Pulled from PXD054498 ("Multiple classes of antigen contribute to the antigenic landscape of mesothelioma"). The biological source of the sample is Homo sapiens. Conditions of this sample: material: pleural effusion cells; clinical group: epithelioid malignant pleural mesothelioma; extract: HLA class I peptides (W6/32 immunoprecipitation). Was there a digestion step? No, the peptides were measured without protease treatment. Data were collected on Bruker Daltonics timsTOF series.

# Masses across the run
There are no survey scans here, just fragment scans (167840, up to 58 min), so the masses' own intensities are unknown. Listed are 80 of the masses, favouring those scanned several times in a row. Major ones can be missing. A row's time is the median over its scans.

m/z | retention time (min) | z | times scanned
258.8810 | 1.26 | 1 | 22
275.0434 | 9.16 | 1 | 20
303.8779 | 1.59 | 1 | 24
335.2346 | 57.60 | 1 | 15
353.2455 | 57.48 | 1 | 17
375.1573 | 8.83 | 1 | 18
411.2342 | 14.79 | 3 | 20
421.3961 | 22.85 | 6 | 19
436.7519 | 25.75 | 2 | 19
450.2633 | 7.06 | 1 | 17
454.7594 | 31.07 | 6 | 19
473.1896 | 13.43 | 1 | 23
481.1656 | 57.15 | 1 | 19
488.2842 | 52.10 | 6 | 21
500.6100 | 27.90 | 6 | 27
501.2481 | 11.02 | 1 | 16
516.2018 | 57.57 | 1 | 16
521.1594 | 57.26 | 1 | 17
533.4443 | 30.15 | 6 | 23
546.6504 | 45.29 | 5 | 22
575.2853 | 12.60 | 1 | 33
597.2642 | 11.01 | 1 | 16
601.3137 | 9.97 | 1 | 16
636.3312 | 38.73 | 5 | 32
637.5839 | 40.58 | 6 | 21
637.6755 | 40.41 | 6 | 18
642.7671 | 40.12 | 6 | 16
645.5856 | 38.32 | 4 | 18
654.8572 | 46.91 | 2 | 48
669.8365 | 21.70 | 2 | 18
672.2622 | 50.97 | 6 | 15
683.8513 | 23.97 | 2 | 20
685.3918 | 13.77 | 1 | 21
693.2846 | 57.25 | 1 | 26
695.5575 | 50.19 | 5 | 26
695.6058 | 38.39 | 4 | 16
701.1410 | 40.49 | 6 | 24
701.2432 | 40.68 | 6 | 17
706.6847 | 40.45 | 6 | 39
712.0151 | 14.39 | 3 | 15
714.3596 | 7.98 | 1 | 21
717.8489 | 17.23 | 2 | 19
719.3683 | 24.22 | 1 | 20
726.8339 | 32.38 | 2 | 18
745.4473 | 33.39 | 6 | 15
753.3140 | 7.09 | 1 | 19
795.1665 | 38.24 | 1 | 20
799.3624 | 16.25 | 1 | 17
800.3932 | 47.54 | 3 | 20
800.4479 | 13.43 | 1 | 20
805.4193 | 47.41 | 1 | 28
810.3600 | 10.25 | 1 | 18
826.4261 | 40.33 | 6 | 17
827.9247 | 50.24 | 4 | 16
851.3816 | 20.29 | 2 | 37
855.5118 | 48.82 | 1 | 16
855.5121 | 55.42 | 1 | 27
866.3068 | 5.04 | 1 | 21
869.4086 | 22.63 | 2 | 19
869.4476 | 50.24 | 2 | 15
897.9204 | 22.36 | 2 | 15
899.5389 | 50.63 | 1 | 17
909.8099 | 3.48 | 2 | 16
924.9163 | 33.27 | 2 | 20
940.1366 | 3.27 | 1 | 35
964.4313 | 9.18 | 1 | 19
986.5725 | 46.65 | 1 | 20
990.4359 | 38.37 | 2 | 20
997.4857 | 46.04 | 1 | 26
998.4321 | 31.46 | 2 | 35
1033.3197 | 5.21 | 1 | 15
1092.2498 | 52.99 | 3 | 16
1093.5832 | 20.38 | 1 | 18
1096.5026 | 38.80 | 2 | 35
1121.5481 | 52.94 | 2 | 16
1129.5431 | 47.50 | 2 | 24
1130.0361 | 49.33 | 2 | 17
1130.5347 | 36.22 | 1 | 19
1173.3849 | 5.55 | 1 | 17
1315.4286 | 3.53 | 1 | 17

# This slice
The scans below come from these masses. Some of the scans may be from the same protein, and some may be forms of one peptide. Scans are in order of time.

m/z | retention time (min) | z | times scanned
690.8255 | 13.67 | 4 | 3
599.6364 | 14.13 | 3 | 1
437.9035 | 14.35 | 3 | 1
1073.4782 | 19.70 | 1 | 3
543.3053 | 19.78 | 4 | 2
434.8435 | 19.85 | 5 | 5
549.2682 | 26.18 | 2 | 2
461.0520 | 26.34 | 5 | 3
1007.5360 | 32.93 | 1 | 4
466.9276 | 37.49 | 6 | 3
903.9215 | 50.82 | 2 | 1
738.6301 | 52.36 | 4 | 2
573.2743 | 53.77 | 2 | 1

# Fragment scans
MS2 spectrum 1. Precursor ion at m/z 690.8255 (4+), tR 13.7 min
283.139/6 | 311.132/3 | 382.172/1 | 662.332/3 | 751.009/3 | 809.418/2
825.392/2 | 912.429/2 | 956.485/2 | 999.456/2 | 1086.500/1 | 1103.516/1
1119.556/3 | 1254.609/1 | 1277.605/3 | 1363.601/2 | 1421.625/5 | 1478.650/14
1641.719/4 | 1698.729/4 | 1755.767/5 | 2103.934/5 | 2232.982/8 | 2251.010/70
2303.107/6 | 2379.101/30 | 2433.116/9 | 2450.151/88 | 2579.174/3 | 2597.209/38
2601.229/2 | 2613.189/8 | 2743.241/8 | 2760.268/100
Fragment ions: no assignments
Best candidate: no reliable match

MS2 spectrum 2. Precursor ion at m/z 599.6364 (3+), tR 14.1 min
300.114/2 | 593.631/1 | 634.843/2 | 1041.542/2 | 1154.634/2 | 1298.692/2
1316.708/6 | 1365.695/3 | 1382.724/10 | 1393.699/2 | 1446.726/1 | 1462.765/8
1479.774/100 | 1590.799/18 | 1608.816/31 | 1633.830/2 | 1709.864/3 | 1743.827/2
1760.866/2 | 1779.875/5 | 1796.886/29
Fragment ions:
* 1154.634 = y9
* 634.843 = y10 2+
* 1382.724 = y11
* 1479.774 = y12
* 1608.816 = y13
* 1709.864 = y14
* 1365.695 = y11-NH3
* 1590.799 = y13-H2O
* 300.114 = b3-H2O
* 593.631 = parent-H2O 3+
* 1796.886 = parent
Best candidate: STEPNNLKARNSFRY - 99%

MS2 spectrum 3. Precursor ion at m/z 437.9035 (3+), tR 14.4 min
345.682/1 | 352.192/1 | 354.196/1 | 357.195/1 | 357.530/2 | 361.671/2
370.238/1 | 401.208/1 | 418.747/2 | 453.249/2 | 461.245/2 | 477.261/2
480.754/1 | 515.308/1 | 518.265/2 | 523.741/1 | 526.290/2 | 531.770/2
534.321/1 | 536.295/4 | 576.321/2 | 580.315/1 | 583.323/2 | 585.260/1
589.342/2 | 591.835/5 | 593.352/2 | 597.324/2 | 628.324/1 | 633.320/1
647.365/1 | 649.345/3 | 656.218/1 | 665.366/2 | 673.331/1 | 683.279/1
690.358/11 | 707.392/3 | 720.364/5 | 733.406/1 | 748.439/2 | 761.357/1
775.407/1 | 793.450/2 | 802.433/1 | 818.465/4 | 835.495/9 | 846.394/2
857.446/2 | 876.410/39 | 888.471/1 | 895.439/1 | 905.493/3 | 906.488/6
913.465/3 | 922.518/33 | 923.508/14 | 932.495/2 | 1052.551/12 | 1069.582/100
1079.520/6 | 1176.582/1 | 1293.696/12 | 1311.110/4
Fragment ions: no assignments
Best candidate: none found

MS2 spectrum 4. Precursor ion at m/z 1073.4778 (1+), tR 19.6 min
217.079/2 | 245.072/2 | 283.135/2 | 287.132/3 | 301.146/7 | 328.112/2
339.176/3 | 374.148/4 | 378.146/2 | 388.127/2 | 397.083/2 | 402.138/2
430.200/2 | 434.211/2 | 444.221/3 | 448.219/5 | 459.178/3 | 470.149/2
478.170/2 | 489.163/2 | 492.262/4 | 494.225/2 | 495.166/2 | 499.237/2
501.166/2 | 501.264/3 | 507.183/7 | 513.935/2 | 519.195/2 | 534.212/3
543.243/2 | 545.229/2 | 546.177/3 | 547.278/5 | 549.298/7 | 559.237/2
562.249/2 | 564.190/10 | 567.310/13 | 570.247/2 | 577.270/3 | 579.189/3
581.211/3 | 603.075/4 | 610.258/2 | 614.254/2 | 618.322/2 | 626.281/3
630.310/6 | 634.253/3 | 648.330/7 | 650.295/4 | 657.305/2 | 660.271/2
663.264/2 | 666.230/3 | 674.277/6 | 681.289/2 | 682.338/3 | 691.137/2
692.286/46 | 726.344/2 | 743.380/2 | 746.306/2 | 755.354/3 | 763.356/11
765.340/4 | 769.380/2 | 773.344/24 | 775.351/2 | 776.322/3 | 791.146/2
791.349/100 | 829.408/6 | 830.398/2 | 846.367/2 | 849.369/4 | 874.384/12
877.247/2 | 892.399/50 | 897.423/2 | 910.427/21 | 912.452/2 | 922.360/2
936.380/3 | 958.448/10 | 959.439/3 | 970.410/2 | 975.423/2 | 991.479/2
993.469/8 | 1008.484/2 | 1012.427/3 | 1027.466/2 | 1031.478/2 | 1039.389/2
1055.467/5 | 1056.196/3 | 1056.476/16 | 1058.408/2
Fragment ions:
* 567.310 = y5
* 682.338 = y6
* 829.408 = y7
* 958.448 = y8
* 245.072 = b2
* 564.190 = b5
* 692.286 = b6
* 791.349 = b7
* 892.399 = b8
* 549.298 = y5-H2O
* 489.163 = b4-H2O
* 546.177 = b5-H2O
* 674.277 = b6-H2O
* 773.344 = b7-H2O
* 874.384 = b8-H2O
* 217.079 = a2
* 763.356 = a7
* 1055.467 = parent-H2O
* 301.146 = DGK internal
* 448.219 = FDGK internal
* 830.398 = y7 isotope
* 959.439 = y8 isotope
Best candidate: DEFDGKVTY - 99%

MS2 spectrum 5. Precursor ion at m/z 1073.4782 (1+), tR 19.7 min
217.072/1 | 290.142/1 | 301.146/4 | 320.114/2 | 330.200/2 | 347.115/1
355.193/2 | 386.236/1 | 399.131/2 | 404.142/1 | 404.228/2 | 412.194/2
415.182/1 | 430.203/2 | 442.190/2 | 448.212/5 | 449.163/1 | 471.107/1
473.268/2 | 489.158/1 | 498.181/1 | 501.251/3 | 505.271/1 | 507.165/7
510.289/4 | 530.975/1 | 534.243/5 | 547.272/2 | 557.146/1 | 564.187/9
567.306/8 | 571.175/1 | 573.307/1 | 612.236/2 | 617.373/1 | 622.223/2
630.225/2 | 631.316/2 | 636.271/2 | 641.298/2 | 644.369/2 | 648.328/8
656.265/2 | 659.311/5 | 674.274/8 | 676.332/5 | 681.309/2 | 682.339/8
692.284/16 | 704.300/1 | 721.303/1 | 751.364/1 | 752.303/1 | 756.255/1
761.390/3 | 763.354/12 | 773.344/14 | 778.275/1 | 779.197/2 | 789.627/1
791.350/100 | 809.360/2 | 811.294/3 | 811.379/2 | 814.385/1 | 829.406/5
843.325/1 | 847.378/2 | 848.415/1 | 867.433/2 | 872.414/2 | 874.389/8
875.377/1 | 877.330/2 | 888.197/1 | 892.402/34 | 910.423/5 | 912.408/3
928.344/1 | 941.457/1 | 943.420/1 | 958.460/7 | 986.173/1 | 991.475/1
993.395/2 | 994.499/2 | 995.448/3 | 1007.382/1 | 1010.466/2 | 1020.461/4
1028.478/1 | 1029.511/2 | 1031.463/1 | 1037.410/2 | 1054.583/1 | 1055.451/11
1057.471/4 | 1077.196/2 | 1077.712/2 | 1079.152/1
The same precursor as scan 4 and at about the same time. The peaks in common include that scan's b5, b6, b7, b8, y5, y6, y7 and y8.
Fragment ions:
* 510.289 = y4
* 567.306 = y5
* 682.339 = y6
* 829.406 = y7
* 958.460 = y8
* 507.165 = b4
* 564.187 = b5
* 692.284 = b6
* 791.350 = b7
* 892.402 = b8
* 811.379 = y7-H2O
* 489.158 = b4-H2O
* 674.274 = b6-H2O
* 773.344 = b7-H2O
* 874.389 = b8-H2O
* 875.377 = b8-NH3
* 763.354 = a7
* 1055.451 = parent-H2O
* 301.146 = DGK internal
* 386.236 = GKVT internal
* 448.212 = FDGK internal
* 449.163 = EFDG internal
Best candidate: DEFDGKVTY - 99%

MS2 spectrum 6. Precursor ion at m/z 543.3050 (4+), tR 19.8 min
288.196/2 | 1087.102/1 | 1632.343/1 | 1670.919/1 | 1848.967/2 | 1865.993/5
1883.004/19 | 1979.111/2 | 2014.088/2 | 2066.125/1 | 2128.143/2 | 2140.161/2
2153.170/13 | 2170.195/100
Fragment ions:
* 288.196 = y2
* 1670.919 = b13
* 1883.004 = b15
* 2066.125 = y16-NH3
* 1865.993 = b15-NH3
* 1979.111 = b16-NH3
* 2170.195 = parent
Best candidate: SSIRHMIRKNKYRPDLR - 60% / something unlisted - 40%

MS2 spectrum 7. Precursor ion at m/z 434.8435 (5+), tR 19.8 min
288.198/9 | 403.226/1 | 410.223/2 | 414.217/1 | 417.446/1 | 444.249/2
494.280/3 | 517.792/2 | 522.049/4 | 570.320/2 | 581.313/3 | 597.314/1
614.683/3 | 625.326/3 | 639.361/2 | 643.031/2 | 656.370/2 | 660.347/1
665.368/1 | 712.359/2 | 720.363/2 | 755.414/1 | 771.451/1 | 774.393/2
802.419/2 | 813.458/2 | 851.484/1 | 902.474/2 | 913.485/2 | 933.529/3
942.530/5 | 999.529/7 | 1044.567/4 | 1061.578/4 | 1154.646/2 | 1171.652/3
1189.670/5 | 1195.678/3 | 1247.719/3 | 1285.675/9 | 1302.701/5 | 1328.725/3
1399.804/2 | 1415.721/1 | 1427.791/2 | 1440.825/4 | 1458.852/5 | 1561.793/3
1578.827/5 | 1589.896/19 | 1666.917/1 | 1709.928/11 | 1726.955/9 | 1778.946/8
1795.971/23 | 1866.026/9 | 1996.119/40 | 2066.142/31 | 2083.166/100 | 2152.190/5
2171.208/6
Fragment ions:
* 288.198 = y2
* 403.226 = y3
* 656.370 = y5
* 410.223 = y6 2+
* 1061.578 = y8
* 1189.670 = y9
* 1458.852 = y11
* 1589.896 = y12
* 1726.955 = y13
* 2083.166 = y16
* 444.249 = b4
* 581.313 = b5
* 712.359 = b6
* 639.361 = y5-NH3
* 802.419 = y6-NH3
* 1171.652 = y9-H2O
* 1328.725 = y10-NH3
* 1440.825 = y11-H2O
* 1709.928 = y13-NH3
* 2066.142 = y16-NH3
* 494.280 = SIRH internal
Best candidate: SSIRHMIRKNKYRPDLR - 99%

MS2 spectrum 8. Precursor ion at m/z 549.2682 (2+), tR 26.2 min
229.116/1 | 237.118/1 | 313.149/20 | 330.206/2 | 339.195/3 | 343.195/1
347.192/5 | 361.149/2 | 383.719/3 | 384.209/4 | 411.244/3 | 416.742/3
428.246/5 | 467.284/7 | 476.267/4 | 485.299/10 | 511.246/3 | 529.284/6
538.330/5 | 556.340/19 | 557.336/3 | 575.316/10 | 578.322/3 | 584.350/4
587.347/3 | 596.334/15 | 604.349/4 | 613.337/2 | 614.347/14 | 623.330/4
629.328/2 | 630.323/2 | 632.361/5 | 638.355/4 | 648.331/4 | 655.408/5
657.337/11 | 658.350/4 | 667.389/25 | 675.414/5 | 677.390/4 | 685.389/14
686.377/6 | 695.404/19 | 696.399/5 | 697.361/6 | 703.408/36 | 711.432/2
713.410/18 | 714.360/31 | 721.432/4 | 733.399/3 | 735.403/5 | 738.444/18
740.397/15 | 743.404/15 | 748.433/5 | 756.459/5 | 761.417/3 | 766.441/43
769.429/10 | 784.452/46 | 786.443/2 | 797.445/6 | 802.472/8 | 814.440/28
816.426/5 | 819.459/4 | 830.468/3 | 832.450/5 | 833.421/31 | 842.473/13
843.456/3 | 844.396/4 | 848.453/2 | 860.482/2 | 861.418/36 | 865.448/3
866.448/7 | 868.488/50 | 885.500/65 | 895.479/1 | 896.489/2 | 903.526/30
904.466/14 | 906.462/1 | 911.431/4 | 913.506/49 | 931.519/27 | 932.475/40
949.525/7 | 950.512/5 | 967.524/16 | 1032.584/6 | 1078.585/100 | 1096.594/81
Fragment ions:
* 237.118 = y2
* 384.209 = y3
* 911.431 = y8
* 529.284 = b5
* 657.337 = b6
* 714.360 = b7
* 861.418 = b8
* 932.475 = b9
* 511.246 = b5-H2O
* 844.396 = b8-NH3
* 904.466 = a9
* 658.350 = b6 isotope
Best candidate: SVREGQGFAF - 90%

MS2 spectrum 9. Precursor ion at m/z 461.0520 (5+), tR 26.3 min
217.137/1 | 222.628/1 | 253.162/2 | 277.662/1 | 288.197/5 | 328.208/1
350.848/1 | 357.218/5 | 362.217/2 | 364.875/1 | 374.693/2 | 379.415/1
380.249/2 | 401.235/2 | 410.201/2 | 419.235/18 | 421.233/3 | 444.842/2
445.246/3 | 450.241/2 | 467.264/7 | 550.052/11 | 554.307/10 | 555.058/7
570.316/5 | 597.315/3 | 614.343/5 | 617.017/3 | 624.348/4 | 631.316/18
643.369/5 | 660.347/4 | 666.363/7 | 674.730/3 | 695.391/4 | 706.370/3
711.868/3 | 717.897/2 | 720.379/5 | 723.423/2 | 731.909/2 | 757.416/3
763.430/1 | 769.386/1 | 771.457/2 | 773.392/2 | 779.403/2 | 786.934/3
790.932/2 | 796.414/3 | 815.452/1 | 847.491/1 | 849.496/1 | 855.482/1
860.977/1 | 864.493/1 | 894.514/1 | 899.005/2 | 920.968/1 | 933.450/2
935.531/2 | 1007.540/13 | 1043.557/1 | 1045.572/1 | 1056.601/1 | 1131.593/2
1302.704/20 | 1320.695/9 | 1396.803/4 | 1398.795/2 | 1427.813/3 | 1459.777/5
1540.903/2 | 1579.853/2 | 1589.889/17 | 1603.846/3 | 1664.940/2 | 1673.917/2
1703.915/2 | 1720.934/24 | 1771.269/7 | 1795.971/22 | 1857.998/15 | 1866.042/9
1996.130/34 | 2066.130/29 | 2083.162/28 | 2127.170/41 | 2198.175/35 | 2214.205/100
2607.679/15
Compared with scan 7, the neutral mass is about 131.04 Da heavier. Moved by the same mass: that scan's y2 to 419.235 (y3 here), y9 to 1320.695 (y10 here), y11 to 1589.889 (y12 here), y12 to 1720.934 (y13 here), y13 to 1857.998 (y14 here).
Fragment ions:
* 419.235 = y3
* 631.316 = y5
* 1320.695 = y10
* 1589.889 = y12
* 1720.934 = y13
* 860.977 = y13 2+
* 1857.998 = y14
* 1007.540 = y15 2+
* 2127.170 = y16
* 2214.205 = y17
* 222.628 = b4 2+
* 1996.130 = b16
* 401.235 = y3-H2O
* 769.386 = y6-H2O
* 933.450 = y7-NH3
* 1302.704 = y10-H2O
* 1459.777 = y11-NH3
* 786.934 = y12-NH3 2+
* 1703.915 = y13-NH3
* 920.968 = y14-NH3 2+
* 1866.042 = b15-NH3
* 357.218 = SIR internal
Best candidate: SSIRHMIRKNKYRPDLRM - 99%

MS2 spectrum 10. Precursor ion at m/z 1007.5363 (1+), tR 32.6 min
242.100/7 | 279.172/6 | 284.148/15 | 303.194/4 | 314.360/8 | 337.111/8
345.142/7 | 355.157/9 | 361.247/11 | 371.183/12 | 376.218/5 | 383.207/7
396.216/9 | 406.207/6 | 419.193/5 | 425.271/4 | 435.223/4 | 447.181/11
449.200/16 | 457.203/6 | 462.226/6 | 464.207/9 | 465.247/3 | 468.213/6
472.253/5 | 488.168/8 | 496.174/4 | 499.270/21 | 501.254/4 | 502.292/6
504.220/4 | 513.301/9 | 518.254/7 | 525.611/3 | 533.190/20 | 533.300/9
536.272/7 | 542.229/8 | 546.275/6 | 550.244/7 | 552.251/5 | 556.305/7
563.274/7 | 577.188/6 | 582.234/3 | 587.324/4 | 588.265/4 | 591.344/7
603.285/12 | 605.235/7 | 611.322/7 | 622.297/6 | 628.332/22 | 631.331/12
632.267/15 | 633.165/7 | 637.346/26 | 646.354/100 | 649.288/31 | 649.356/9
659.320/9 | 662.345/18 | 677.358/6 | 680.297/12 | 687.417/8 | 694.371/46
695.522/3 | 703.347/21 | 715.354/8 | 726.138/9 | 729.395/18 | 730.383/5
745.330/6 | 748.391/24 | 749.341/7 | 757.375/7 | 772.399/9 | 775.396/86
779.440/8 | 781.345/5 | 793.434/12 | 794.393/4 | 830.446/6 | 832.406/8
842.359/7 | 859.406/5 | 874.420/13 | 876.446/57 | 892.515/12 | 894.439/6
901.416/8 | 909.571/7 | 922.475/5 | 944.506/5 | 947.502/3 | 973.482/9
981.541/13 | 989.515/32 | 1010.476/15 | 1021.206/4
Fragment ions:
* 637.346 = y5
* 694.371 = y6
* 793.434 = y7
* 892.515 = y8
* 371.183 = b4
* 499.270 = b5
* 646.354 = b6
* 775.396 = b7
* 876.446 = b8
* 677.358 = y6-NH3
* 628.332 = b6-H2O
* 757.375 = b7-H2O
* 859.406 = b8-NH3
* 989.515 = parent-H2O
* 462.226 = GKFE internal
Best candidate: DVVGKFETL - 99%

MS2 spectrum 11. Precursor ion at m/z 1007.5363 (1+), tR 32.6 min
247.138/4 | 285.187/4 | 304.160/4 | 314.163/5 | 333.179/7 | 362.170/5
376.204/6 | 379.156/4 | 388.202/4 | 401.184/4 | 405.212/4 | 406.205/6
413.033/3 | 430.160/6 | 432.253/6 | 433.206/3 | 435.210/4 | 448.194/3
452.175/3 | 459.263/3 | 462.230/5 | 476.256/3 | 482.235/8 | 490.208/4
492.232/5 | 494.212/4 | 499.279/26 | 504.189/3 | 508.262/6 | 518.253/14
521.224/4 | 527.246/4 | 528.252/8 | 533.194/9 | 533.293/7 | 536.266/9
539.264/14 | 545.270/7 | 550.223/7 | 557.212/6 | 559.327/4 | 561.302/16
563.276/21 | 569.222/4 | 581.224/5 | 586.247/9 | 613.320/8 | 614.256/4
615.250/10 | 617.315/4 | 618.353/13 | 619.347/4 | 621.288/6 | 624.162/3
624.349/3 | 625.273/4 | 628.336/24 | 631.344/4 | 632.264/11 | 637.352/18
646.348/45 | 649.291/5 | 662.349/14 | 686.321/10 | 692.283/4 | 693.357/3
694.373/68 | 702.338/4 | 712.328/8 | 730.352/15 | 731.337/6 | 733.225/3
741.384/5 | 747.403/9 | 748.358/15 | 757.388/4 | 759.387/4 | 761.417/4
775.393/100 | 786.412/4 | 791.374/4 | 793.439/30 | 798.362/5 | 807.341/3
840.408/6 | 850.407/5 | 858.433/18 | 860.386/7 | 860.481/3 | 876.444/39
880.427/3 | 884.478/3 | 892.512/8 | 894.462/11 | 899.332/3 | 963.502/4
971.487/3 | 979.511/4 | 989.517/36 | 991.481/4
Same precursor as scan 10 and at about the same time. Shared peaks include scan 10's b5, b6, b7, b8, y5, y6, y7 and y8.
Fragment ions:
* 637.352 = y5
* 694.373 = y6
* 793.439 = y7
* 892.512 = y8
* 314.163 = b3
* 499.279 = b5
* 646.348 = b6
* 775.393 = b7
* 876.444 = b8
* 619.347 = y5-H2O
* 628.336 = b6-H2O
* 757.388 = b7-H2O
* 858.433 = b8-H2O
* 618.353 = a6
* 747.403 = a7
* 989.517 = parent-H2O
* 285.187 = VGK internal
* 405.212 = KFE internal
* 432.253 = VGKF internal
* 462.230 = GKFE internal
Best candidate: DVVGKFETL - 99%

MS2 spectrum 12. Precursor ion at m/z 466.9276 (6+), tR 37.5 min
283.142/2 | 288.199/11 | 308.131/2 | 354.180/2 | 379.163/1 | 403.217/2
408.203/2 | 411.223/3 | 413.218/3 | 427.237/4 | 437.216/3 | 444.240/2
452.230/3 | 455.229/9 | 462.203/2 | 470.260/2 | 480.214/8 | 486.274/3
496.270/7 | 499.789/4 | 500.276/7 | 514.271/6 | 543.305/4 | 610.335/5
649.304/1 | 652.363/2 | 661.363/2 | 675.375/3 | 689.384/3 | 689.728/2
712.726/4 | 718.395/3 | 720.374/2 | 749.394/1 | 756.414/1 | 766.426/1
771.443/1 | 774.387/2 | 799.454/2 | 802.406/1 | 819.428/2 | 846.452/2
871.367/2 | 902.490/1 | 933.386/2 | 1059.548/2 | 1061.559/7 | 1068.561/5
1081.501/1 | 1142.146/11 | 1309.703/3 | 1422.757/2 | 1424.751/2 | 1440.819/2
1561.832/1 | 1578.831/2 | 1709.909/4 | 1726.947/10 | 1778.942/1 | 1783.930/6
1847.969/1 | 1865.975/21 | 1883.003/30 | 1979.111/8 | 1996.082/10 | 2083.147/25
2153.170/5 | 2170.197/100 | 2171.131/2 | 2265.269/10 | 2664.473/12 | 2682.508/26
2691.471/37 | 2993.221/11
Against scan 7, this peptide measures about 626.34 Da heavier. The peaks in common include that scan's y2, y3, y8, y13 and y16.
Fragment ions:
* 288.199 = y2
* 403.217 = y3
* 500.276 = y4
* 819.428 = y6
* 1061.559 = y8
* 1726.947 = y13
* 1883.003 = y14
* 1996.082 = y15
* 2083.147 = y16
* 2170.197 = y17
* 1142.146 = y18 2+
* 2682.508 = y22
* 413.218 = b4
* 514.271 = b5
* 766.426 = b19 3+
* 802.406 = y6-NH3
* 1440.819 = y11-H2O
* 1709.909 = y13-NH3
* 1865.975 = y14-NH3
* 1979.111 = y15-NH3
* 2153.170 = y17-NH3
* 2265.269 = y18-H2O
* 2664.473 = y22-H2O
* 496.270 = b5-H2O
* 610.335 = b6-NH3
* 661.363 = b12-NH3 2+
* 486.274 = a5
Best candidate: NARATLSSIRHMIRKNKYRPDLR - 99%

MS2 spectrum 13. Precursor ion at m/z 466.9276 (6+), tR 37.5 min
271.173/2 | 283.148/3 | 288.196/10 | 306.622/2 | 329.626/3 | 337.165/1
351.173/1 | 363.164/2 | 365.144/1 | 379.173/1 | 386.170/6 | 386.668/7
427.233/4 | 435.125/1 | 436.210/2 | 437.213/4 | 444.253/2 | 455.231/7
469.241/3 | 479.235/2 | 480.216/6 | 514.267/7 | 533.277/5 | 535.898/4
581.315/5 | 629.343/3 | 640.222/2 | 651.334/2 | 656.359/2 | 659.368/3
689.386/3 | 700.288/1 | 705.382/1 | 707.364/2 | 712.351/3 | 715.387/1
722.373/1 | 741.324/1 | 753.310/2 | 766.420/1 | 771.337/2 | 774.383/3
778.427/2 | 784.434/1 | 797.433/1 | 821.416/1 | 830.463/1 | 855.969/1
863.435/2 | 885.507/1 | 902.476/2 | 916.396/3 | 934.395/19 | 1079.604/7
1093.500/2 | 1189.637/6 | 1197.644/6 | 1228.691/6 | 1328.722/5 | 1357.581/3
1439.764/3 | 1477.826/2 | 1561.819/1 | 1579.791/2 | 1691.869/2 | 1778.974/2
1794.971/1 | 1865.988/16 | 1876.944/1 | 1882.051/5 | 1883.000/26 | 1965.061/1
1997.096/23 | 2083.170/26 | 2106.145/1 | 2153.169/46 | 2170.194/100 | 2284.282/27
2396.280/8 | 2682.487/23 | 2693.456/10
Same precursor as scan 12 and at about the same time. Shared peaks include that scan's b5, b19 3+, y2, y14, y16, y17 and y22.
Fragment ions:
* 288.196 = y2
* 656.359 = y5
* 1189.637 = y9
* 1883.000 = y14
* 2083.170 = y16
* 2170.194 = y17
* 2682.487 = y22
* 514.267 = b5
* 766.420 = b19 3+
* 1197.644 = b20 2+
* 271.173 = y2-NH3
* 1328.722 = y10-NH3
* 1865.988 = y14-NH3
* 2153.169 = y17-NH3
* 444.253 = SSIR internal
Best candidate: NARATLSSIRHMIRKNKYRPDLR - 90%

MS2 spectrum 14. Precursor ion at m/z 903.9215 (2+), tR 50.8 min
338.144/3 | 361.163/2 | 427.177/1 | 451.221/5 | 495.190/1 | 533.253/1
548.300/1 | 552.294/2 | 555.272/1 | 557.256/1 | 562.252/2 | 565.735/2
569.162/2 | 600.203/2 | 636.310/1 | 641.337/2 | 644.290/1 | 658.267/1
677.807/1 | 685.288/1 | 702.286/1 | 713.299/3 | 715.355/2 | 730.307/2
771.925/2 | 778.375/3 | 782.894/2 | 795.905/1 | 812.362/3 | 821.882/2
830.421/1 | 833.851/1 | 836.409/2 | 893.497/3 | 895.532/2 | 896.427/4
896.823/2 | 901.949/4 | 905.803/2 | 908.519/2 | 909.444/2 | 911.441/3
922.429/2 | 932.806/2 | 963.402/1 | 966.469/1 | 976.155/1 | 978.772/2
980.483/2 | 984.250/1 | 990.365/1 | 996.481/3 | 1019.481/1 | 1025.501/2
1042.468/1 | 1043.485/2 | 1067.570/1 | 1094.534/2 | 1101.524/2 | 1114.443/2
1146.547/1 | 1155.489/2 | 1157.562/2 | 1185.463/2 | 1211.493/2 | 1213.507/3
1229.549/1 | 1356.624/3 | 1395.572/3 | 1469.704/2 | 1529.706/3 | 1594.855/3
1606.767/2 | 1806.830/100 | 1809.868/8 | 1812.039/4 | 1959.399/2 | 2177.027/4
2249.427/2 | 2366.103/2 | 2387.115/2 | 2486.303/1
Fragment ions:
* 713.299 = y6
* 812.362 = y7
* 911.441 = y8
* 1042.468 = y9
* 1356.624 = y11
* 1469.704 = y12
* 1606.767 = y13
* 338.144 = b3
* 451.221 = b4
* 896.427 = b7
* 1094.534 = b9
* 1211.493 = y10-NH3
* 830.421 = y14-H2O 2+
* 562.252 = b5-NH3
* 1806.830 = parent
Best candidate: [+42.0106]-SAHLQWMVVRNCSSF - 90%

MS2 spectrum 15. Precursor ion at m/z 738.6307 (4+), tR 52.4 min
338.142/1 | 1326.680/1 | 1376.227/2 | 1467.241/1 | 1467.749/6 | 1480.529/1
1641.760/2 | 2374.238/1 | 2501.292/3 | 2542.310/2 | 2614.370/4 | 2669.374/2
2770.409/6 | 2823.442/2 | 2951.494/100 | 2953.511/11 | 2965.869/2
Relative to scan 14, the neutral mass is about 1144.67 Da heavier. Shared peaks include scan 14's b3. Moved by the same mass: that scan's y11 to 2501.292 (y20 here), y12 to 2614.370 (y21 here).
Fragment ions:
* 2501.292 = y20
* 2614.370 = y21
* 1376.227 = y22 2+
* 338.142 = b3
* 1641.760 = b14
* 2669.374 = b22
* 2770.409 = b23
* 1326.680 = b22-NH3 2+
* 2951.494 = parent
Best candidate: [+42.0106]-SAHLQWMVVRNCSSFLIKRNKQTY - 90%

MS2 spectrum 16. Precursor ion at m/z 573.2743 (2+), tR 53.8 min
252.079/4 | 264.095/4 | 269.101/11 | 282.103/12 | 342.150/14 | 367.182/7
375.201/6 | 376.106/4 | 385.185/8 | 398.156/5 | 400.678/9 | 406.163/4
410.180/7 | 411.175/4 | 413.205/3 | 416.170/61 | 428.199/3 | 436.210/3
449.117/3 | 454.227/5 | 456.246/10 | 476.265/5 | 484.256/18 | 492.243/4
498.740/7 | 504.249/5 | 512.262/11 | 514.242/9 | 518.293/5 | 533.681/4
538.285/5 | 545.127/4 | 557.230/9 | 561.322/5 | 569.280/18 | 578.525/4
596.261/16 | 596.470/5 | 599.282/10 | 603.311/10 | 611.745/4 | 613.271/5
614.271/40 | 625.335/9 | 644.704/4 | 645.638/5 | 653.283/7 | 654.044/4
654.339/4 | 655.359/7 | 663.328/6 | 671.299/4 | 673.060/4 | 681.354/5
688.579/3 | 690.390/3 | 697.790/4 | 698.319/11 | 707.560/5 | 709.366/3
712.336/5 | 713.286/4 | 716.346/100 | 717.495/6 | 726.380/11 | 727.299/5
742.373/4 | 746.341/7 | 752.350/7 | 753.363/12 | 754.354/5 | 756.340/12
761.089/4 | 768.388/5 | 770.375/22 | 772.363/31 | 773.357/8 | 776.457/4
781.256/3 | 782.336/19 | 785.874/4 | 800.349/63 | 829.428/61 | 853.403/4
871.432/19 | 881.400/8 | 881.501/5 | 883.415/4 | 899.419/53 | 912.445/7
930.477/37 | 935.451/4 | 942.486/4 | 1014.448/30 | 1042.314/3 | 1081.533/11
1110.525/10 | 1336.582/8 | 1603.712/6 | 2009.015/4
Fragment ions:
* 269.101 = b2
* 416.170 = b3
* 614.271 = b5
* 800.349 = b6
* 400.678 = b6 2+
* 899.419 = b7
* 1014.448 = b8
* 498.740 = y8-H2O 2+
* 398.156 = b3-H2O
* 596.261 = b5-H2O
* 782.336 = b6-H2O
* 881.400 = b7-H2O
* 772.363 = a6
* 871.432 = a7
* 385.185 = PTW internal
* 484.256 = PTWV internal
* 599.282 = PTWVD internal
* 773.357 = a6 isotope
Best candidate: MHFPTWVDL - 90%

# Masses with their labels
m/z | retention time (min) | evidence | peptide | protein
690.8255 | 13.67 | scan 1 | no label | -
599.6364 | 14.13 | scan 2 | STEPNNLKARNSFRY | RPL28
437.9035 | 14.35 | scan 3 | no label | -
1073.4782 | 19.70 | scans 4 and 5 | DEFDGKVTY | DDX1
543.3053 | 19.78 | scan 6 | SSIRHMIRKNKYRPDLR (uncertain) | RPL28, if the peptide is right
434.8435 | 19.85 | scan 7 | SSIRHMIRKNKYRPDLR | RPL28
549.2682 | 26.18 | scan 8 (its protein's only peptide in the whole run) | SVREGQGFAF | CCDC59 (rests on one peptide)
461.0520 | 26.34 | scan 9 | SSIRHMIRKNKYRPDLRM | RPL28
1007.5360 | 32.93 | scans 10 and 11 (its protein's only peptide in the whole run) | DVVGKFETL | CHST13 (rests on one peptide)
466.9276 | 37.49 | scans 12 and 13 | NARATLSSIRHMIRKNKYRPDLR | RPL28
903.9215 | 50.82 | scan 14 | [+42.0106]-SAHLQWMVVRNCSSF | RPL28
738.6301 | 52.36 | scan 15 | [+42.0106]-SAHLQWMVVRNCSSFLIKRNKQTY | RPL28
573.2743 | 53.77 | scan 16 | MHFPTWVDL | DDX1

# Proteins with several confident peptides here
- Scans 2, 7, 9, 12, 13, 14 and 15: 6 peptides of Large ribosomal subunit protein eL28 (RPL28, P46779). These scans cover residues 2-40 and 85-108 of its 137 residues. Scan 6 may belong here too.
- Scans 4, 5 and 16: 2 peptides of ATP-dependent RNA helicase DDX1 (DDX1, Q92499). These scans cover residues 423-431 and 682-690 of its 740 residues.